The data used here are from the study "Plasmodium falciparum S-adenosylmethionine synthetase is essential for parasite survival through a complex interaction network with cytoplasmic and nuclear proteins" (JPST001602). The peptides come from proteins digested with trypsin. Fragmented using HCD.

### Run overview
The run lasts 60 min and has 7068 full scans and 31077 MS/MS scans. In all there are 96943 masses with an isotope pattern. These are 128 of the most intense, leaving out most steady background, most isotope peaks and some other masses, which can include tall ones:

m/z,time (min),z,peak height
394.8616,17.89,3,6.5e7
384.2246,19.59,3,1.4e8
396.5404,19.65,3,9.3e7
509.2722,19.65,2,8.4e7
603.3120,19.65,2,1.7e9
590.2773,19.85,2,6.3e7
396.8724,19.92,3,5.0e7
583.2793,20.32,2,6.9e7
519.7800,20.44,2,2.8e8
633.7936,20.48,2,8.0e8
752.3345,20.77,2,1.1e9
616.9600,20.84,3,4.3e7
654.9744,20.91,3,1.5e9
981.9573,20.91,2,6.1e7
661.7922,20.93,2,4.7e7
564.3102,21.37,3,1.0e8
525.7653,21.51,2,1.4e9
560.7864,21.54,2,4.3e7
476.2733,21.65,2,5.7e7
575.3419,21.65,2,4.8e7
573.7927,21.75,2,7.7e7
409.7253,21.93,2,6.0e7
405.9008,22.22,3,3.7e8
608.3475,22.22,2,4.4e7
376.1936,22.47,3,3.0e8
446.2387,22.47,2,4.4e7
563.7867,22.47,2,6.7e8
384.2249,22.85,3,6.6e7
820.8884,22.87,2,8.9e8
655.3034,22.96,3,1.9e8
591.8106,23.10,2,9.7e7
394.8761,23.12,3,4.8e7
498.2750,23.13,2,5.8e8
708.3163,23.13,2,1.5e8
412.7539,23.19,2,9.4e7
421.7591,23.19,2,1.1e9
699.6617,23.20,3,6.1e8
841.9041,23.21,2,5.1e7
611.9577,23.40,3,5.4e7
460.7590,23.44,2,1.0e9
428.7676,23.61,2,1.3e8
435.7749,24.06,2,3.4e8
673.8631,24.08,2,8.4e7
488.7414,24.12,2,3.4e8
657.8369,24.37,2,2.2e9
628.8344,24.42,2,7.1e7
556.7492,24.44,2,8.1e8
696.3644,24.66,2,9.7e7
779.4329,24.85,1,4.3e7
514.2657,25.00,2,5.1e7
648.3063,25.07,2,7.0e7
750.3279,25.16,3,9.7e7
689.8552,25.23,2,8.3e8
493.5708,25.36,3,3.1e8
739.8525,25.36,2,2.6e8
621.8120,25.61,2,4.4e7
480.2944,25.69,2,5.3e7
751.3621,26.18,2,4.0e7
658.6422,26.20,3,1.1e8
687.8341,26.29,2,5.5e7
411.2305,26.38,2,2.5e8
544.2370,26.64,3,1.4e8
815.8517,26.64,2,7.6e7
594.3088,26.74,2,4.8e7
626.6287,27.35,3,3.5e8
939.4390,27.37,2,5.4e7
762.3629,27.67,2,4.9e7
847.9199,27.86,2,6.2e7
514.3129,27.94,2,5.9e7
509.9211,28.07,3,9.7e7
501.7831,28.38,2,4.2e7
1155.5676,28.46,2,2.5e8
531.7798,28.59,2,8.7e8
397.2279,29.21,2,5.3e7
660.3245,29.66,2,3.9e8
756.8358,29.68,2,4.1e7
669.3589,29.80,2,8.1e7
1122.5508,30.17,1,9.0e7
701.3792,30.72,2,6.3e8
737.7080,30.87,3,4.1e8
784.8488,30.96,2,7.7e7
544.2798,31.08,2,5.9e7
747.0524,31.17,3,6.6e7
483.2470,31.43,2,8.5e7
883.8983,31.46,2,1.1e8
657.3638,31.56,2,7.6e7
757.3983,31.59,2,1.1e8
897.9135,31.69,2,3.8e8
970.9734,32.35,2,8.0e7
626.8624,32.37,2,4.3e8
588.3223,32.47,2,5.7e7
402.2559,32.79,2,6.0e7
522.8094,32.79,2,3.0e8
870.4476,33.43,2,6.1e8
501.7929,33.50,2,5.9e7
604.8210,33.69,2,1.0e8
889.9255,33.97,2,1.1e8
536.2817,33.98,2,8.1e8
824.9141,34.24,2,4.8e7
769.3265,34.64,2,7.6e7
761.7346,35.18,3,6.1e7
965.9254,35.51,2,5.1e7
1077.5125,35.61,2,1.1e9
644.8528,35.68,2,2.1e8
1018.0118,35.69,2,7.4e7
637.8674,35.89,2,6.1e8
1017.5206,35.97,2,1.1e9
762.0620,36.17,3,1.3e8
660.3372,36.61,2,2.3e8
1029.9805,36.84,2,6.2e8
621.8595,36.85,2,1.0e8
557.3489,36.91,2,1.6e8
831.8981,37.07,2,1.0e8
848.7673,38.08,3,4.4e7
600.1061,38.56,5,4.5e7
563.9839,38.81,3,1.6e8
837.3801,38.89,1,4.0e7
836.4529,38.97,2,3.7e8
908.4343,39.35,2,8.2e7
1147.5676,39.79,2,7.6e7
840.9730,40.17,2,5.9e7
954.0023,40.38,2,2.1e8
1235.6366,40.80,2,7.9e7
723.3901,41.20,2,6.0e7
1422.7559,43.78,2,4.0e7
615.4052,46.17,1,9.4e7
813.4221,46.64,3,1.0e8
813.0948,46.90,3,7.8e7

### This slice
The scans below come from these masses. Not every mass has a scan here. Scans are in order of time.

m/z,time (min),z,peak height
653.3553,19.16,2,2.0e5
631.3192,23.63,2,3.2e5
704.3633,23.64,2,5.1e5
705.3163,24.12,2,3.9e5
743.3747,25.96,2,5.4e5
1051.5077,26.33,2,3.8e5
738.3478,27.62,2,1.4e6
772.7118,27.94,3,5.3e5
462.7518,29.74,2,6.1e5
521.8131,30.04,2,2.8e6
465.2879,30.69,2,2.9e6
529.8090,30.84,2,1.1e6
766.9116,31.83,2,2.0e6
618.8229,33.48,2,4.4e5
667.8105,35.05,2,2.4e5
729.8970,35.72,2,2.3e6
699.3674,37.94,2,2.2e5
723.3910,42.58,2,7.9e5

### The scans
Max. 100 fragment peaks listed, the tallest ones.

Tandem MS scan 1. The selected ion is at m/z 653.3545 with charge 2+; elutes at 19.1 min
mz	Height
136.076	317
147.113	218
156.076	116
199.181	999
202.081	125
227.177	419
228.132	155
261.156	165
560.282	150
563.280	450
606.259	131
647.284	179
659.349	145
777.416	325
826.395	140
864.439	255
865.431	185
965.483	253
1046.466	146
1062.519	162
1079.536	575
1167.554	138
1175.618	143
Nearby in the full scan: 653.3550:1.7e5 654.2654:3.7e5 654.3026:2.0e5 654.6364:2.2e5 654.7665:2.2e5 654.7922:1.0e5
Best match: IINTSTISSQNK [confident]
Interpreted peaks: 147.113 = y1, 261.156 = y2, 563.280 = y5, 777.416 = y7, 864.439 = y8, 965.483 = y9, 1079.536 = y10, 227.177 = b2, 659.349 = y6-NH3, 1062.519 = y10-NH3, 199.181 = a2

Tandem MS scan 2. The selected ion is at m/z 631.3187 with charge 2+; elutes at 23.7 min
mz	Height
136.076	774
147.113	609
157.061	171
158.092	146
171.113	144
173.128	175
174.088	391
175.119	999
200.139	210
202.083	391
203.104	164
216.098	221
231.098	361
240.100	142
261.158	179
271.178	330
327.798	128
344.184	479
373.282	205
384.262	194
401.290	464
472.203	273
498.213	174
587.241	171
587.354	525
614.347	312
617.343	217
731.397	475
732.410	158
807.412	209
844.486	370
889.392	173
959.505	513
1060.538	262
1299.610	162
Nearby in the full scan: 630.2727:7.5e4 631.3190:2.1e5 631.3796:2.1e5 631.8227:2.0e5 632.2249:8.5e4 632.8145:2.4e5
Best match: NSTDINDEIIK [confident]
Interpreted peaks: 147.113 = y1, 373.282 = y3, 617.343 = y5, 731.397 = y6, 844.486 = y7, 959.505 = y8, 1060.538 = y9, 202.083 = b2, 174.088 = a2, 472.203 = INDE internal

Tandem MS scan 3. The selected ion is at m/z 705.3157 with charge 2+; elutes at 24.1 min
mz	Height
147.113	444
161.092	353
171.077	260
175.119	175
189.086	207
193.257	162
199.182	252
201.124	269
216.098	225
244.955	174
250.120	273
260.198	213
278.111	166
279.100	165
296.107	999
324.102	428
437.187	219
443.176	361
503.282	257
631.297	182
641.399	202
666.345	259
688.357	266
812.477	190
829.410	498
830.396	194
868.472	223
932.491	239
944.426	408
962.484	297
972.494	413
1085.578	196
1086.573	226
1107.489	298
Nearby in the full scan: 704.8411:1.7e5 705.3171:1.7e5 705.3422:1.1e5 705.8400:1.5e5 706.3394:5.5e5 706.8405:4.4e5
Best match: STNYDYYDQLK [confident]
Interpreted peaks: 147.113 = y1, 260.198 = y2, 503.282 = y4, 666.345 = y5, 829.410 = y6, 944.426 = y7, 1107.489 = y8, 189.086 = b2, 171.077 = b2-H2O, 161.092 = a2

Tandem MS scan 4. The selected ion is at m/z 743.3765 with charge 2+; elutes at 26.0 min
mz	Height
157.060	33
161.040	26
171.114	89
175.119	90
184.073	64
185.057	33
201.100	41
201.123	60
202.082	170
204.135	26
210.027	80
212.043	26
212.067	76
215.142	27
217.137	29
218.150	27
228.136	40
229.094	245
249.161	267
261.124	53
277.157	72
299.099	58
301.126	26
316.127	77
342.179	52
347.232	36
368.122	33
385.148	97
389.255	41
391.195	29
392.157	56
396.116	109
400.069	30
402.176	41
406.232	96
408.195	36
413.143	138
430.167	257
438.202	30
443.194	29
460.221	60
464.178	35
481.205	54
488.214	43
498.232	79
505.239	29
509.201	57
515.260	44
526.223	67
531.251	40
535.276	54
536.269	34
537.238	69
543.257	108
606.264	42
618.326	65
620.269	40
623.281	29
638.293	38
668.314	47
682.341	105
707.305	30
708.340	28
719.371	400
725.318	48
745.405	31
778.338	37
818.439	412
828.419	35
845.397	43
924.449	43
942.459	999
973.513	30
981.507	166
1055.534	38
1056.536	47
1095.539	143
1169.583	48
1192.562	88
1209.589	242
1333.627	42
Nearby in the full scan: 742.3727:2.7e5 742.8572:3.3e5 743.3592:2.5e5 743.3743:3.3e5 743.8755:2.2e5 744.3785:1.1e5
Best match: no reliable match

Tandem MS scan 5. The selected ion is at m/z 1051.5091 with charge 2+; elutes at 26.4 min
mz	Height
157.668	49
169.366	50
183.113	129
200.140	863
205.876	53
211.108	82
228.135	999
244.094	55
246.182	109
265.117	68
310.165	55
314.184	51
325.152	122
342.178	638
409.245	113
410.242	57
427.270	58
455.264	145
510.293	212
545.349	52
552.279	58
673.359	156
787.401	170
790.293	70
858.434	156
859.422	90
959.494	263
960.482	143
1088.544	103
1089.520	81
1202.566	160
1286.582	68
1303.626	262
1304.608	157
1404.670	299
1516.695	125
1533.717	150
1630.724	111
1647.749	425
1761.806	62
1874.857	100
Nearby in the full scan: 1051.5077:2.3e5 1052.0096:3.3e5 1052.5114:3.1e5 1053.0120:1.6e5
Best match: NININETTNETANYTYVK [confident]
Interpreted peaks: 246.182 = y2, 409.245 = y3, 510.293 = y4, 673.359 = y5, 787.401 = y6, 858.434 = y7, 959.494 = y8, 1088.544 = y9, 1202.566 = y10, 1303.626 = y11, 1404.670 = y12, 1533.717 = y13, 1647.749 = y14, 1874.857 = y16, 228.135 = b2, 342.178 = b3, 455.264 = b4, 1286.582 = y11-NH3, 1516.695 = y13-NH3, 1630.724 = y14-NH3, 211.108 = b2-NH3, 325.152 = b3-NH3, 552.279 = b5-NH3, 200.140 = a2, 314.184 = a3, 427.270 = a4, 244.094 = NE internal, 265.117 = YT internal

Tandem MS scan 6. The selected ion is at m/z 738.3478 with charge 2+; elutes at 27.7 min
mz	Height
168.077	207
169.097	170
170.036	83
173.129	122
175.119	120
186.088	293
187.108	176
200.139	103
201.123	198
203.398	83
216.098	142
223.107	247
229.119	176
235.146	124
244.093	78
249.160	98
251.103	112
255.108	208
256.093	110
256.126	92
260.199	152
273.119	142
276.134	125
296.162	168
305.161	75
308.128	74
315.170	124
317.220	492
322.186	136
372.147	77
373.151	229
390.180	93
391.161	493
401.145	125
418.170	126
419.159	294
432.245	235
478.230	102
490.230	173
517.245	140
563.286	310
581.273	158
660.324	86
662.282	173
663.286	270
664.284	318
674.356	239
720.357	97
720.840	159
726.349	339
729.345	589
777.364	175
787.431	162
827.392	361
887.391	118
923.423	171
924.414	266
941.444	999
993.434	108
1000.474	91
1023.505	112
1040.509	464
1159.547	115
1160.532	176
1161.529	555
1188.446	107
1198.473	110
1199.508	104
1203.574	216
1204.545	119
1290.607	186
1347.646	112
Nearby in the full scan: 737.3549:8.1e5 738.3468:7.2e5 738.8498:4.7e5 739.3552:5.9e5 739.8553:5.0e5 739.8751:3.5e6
Best match: QGSYVNTYMDGLK [confident]
Interpreted peaks: 260.199 = y2, 317.220 = y3, 432.245 = y4, 563.286 = y5, 726.349 = y6, 827.392 = y7, 941.444 = y8, 1040.509 = y9, 1203.574 = y10, 1290.607 = y11, 186.088 = b2, 273.119 = b3, 923.423 = y8-H2O, 924.414 = y8-NH3, 168.077 = b2-H2O, 255.108 = b3-H2O, 256.093 = b3-NH3, 418.170 = b4-H2O, 419.159 = b4-NH3, 517.245 = b5-H2O, 1198.473 = b11-H2O, 729.345 = prec-H2O^2, 216.098 = NT internal, 223.107 = SY-CO internal, 251.103 = SY internal, 478.230 = YVNT internal

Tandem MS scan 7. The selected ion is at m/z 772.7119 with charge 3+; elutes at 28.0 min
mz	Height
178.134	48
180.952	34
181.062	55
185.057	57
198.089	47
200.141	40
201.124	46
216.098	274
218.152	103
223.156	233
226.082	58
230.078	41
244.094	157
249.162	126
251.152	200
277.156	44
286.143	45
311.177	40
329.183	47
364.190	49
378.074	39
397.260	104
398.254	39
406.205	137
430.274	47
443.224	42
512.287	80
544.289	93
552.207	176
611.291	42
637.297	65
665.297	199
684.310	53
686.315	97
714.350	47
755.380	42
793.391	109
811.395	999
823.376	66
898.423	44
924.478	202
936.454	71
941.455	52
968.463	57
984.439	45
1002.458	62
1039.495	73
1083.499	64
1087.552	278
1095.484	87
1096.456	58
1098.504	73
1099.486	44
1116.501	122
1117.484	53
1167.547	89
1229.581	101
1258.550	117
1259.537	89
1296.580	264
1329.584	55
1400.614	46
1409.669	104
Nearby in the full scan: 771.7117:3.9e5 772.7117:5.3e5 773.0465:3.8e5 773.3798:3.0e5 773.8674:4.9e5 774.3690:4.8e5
Best match: NEGGTNLTNTNIYIPSDDHIK [confident]
Interpreted peaks: 397.260 = y3, 512.287 = y4, 714.350 = y6, 811.395 = y7, 406.205 = y7^2, 924.478 = y8, 1087.552 = y9, 244.094 = b2, 686.315 = b7, 1002.458 = b10, 1116.501 = b11, 1229.581 = b12, 793.391 = y7-H2O, 226.082 = b2-H2O, 984.439 = b10-H2O, 216.098 = a2, 223.156 = HI-CO internal, 249.162 = IY-CO internal, 251.152 = HI internal, 277.156 = IY internal, 329.183 = TNL internal, 552.207 = PSDDH internal, 665.297 = PSDDHI internal

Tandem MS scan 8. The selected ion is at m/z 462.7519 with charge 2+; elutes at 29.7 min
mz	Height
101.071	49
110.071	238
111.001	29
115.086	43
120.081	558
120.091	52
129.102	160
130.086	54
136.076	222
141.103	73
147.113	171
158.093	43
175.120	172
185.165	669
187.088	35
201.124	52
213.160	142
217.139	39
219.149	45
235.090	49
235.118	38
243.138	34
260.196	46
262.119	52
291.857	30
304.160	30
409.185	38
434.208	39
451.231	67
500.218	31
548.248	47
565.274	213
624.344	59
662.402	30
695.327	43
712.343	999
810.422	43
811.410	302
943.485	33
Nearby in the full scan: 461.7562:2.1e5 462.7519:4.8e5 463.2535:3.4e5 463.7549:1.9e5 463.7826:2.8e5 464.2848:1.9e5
Best match: IVFNFER [confident]
Interpreted peaks: 175.120 = y1, 304.160 = y2, 451.231 = y3, 565.274 = y4, 712.343 = y5, 811.410 = y6, 213.160 = b2, 158.093 = y1-NH3, 434.208 = y3-NH3, 548.248 = y4-NH3, 185.165 = a2, 262.119 = FN internal, 409.185 = FNF internal, 120.081 = imm(F)

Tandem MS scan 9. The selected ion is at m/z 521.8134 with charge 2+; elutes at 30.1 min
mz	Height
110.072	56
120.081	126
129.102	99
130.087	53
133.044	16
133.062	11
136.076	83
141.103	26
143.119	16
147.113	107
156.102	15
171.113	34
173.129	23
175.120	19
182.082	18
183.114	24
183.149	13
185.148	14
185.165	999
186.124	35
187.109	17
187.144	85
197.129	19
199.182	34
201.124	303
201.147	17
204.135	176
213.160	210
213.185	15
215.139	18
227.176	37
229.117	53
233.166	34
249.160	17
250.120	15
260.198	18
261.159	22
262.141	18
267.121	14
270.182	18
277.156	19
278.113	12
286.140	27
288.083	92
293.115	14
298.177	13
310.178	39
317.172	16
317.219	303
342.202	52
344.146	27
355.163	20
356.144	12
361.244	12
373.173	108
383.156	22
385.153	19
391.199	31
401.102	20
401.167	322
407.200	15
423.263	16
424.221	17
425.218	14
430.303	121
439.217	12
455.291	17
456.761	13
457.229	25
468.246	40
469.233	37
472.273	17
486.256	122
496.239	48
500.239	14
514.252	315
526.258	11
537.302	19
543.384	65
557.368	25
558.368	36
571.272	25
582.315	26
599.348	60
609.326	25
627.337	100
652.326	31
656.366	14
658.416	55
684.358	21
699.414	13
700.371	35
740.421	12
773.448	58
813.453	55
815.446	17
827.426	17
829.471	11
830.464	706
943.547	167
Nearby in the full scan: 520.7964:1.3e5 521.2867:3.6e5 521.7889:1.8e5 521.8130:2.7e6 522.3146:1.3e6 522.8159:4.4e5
Best match: VLGDDIIIGK [confident]
Interpreted peaks: 147.113 = y1, 204.135 = y2, 317.219 = y3, 430.303 = y4, 543.384 = y5, 658.416 = y6, 773.448 = y7, 830.464 = y8, 943.547 = y9, 472.273 = y9^2, 213.160 = b2, 270.182 = b3, 500.239 = b5, 129.102 = y1-H2O, 130.087 = y1-NH3, 186.124 = y2-H2O, 187.109 = y2-NH3, 185.165 = a2, 143.119 = LG-CO internal, 171.113 = LG internal, 199.182 = II-CO internal, 201.124 = DI-CO internal, 227.176 = II internal, 229.117 = DI internal, 286.140 = LGD internal, 288.083 = GDD internal, 342.202 = DII internal, 344.146 = DDI internal, 401.167 = LGDD internal, 457.229 = DDII internal

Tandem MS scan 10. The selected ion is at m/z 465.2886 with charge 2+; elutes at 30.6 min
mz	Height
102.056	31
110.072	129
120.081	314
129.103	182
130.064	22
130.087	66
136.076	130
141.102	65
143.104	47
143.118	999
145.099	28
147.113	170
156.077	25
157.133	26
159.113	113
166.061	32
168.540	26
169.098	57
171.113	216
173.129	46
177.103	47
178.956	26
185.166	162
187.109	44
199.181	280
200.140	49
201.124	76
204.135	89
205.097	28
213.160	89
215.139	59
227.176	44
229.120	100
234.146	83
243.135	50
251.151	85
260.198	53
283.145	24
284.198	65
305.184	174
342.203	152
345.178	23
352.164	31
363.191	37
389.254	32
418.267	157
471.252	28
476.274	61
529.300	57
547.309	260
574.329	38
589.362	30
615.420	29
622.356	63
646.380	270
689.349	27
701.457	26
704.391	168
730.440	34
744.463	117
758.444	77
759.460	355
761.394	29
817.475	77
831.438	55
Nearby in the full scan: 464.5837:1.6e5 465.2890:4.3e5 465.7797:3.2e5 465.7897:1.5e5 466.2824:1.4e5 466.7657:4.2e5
Best match: GILVELTGK [confident]
Interpreted peaks: 147.113 = y1, 204.135 = y2, 305.184 = y3, 418.267 = y4, 547.309 = y5, 646.380 = y6, 759.460 = y7, 171.113 = b2, 284.198 = b3, 129.103 = y1-H2O, 130.087 = y1-NH3, 187.109 = y2-NH3, 201.124 = y4-NH3^2, 529.300 = y5-H2O, 143.118 = a2, 185.166 = LV-CO internal, 199.181 = IL-CO internal, 213.160 = LV internal, 215.139 = LT internal, 227.176 = IL internal, 229.120 = VE internal, 243.135 = EL internal, 342.203 = LVE internal, 102.056 = imm(E)

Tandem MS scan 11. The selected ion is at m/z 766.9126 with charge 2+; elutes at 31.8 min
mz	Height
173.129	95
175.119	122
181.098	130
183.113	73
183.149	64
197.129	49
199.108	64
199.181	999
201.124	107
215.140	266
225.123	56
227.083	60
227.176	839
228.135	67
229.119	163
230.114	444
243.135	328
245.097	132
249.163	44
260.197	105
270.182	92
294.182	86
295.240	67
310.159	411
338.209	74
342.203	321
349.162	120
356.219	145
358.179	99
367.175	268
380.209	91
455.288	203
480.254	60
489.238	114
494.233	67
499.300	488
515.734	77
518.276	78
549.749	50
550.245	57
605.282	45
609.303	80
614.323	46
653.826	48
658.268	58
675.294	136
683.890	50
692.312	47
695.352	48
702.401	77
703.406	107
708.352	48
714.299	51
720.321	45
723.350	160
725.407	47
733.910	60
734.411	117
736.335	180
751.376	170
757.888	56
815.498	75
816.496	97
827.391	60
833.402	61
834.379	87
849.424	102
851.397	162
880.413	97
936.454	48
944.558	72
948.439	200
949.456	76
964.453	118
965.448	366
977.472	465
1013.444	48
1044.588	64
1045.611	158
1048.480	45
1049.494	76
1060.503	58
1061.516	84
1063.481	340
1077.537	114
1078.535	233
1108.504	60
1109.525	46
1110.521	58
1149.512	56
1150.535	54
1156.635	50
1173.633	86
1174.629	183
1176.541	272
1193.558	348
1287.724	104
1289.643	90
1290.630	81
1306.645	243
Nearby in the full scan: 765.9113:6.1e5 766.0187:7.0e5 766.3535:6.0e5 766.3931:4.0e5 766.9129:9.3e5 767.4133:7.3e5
Best match: ILLDLNQNEIHPN [confident]
Interpreted peaks: 230.114 = y2, 367.175 = y3, 480.254 = y4, 609.303 = y5, 723.350 = y6, 851.397 = y7, 965.448 = y8, 1078.535 = y9, 1193.558 = y10, 1306.645 = y11, 653.826 = y11^2, 227.176 = b2, 455.288 = b4, 349.162 = y3-H2O, 833.402 = y7-H2O, 834.379 = y7-NH3, 1061.516 = y9-NH3, 1176.541 = y10-NH3, 199.181 = a2, 342.203 = LLD internal

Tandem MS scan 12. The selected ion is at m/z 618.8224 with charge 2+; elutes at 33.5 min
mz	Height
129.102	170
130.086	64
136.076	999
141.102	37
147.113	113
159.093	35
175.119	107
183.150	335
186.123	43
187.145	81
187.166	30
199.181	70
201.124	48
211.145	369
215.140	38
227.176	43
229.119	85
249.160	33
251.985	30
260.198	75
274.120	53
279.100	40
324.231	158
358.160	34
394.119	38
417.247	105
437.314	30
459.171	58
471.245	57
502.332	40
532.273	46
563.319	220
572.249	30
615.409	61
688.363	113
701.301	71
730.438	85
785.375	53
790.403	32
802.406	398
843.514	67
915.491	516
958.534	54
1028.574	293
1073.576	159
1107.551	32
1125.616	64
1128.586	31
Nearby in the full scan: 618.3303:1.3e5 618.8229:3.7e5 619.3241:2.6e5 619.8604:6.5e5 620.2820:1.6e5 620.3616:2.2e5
Best match: YN(deam)DLDIEIIK [confident]
Interpreted peaks: 147.113 = y1, 260.198 = y2, 502.332 = y4, 615.409 = y5, 730.438 = y6, 843.514 = y7, 958.534 = y8, 1073.576 = y9, 279.100 = b2, 394.119 = b3, 129.102 = y1-H2O, 130.086 = y1-NH3, 358.160 = DIE internal, 459.171 = N(deam)DLD internal, 471.245 = LDIE internal, 136.076 = imm(Y)

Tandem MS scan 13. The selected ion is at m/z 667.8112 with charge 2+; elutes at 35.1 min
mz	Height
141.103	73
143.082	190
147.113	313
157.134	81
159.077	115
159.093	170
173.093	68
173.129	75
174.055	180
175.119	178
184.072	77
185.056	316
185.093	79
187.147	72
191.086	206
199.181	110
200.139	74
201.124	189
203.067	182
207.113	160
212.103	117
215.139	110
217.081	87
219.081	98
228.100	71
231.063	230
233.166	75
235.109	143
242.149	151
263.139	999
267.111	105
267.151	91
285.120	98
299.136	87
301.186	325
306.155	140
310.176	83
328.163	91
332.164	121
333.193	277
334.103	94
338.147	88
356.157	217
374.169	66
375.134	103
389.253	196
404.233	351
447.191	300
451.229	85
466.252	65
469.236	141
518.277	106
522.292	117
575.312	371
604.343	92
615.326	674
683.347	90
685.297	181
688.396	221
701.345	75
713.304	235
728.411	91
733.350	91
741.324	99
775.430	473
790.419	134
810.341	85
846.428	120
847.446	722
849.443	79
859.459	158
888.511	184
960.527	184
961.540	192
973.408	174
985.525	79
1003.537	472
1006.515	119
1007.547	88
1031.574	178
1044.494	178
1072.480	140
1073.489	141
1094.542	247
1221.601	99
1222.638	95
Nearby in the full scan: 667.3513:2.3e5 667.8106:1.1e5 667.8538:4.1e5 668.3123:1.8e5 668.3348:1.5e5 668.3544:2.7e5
Best match: SMIDEHPYVPF [confident]
Interpreted peaks: 263.139 = y2, 219.081 = b2, 332.164 = b3, 447.191 = b4, 810.341 = b7, 973.408 = b8, 1072.480 = b9, 191.086 = a2, 1073.489 = b9 isotope

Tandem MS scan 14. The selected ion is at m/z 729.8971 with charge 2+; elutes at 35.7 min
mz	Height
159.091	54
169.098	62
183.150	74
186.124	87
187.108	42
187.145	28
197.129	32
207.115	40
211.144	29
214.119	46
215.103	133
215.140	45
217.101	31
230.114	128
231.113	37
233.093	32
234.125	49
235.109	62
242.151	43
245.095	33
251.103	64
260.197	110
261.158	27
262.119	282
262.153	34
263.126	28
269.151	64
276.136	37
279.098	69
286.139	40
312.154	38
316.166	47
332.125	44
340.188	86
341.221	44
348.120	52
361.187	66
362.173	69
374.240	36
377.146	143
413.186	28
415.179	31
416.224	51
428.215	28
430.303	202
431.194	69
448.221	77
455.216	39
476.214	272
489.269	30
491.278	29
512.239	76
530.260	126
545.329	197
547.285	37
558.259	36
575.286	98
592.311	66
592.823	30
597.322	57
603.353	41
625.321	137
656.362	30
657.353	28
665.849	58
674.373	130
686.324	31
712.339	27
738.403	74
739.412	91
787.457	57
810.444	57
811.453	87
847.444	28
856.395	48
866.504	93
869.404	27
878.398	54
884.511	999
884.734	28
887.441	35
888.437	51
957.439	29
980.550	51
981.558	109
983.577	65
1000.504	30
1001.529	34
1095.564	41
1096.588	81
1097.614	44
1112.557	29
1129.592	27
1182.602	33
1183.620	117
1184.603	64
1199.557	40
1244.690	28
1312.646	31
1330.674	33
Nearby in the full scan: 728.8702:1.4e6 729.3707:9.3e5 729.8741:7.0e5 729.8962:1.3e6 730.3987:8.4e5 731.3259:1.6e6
Best match: VDFNVPIEN(deam)GIIK [confident]
Interpreted peaks: 260.197 = y2, 430.303 = y4, 545.329 = y5, 674.373 = y6, 787.457 = y7, 884.511 = y8, 983.577 = y9, 1097.614 = y10, 1244.690 = y11, 215.103 = b2, 362.173 = b3, 476.214 = b4, 575.286 = b5, 656.362 = y6-H2O, 866.504 = y8-H2O, 558.259 = b5-NH3, 187.108 = a2, 448.221 = a4, 547.285 = a5, 286.139 = N(deam)GI internal, 340.188 = PIE internal, 361.187 = FNV internal, 377.146 = DFN internal, 455.216 = PIEN(deam) internal, 512.239 = PIEN(deam)G internal, 625.321 = PIEN(deam)GI internal

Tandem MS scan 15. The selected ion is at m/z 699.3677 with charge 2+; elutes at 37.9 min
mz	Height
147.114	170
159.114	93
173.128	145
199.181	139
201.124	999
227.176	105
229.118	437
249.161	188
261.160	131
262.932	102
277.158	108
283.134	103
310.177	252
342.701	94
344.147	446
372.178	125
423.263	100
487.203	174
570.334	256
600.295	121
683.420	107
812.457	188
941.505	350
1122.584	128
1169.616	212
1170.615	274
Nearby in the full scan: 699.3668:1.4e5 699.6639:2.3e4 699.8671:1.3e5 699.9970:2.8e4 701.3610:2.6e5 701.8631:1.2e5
Best match: VEDIEEIFLYK [confident]
Interpreted peaks: 147.114 = y1, 310.177 = y2, 423.263 = y3, 570.334 = y4, 683.420 = y5, 812.457 = y6, 941.505 = y7, 1169.616 = y9, 229.118 = b2, 344.147 = b3, 201.124 = a2, 249.161 = LY-CO internal, 261.160 = IF internal, 277.158 = LY internal, 372.178 = IEE internal, 487.203 = EDIE internal, 1170.615 = y9 isotope

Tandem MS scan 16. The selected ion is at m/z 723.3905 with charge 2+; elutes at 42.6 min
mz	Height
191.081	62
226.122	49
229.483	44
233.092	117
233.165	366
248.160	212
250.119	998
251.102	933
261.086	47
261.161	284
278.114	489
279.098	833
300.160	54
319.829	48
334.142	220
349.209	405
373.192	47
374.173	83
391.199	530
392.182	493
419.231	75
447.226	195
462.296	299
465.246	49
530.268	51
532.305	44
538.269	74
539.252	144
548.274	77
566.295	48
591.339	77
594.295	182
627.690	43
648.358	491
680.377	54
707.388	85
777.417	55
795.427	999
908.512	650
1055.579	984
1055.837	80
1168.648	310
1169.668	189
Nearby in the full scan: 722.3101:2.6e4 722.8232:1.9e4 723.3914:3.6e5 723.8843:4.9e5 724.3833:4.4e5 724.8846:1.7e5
Best match: NYIFIFGEITTK [confident]
Interpreted peaks: 248.160 = y2, 349.209 = y3, 462.296 = y4, 591.339 = y5, 648.358 = y6, 795.427 = y7, 908.512 = y8, 1055.579 = y9, 278.114 = b2, 391.199 = b3, 538.269 = b4, 777.417 = y7-H2O, 261.086 = b2-NH3, 373.192 = b3-H2O, 374.173 = b3-NH3, 250.119 = a2, 233.165 = IF-CO internal, 261.161 = IF internal, 334.142 = FGE internal, 447.226 = IFGE internal

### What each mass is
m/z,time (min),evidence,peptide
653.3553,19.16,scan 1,IINTSTISSQNK
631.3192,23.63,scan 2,NSTDINDEIIK
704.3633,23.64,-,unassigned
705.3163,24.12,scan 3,STNYDYYDQLK
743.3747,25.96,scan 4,unassigned
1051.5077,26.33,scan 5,NININETTNETANYTYVK
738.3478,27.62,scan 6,QGSYVNTYMDGLK
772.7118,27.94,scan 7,NEGGTNLTNTNIYIPSDDHIK
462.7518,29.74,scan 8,IVFNFER
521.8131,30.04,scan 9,VLGDDIIIGK
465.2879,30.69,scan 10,GILVELTGK
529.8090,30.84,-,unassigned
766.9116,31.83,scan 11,ILLDLNQNEIHPN
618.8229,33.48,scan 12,YN(deam)DLDIEIIK
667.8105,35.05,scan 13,SMIDEHPYVPF
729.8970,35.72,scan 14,VDFNVPIEN(deam)GIIK
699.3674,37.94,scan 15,VEDIEEIFLYK
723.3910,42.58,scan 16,NYIFIFGEITTK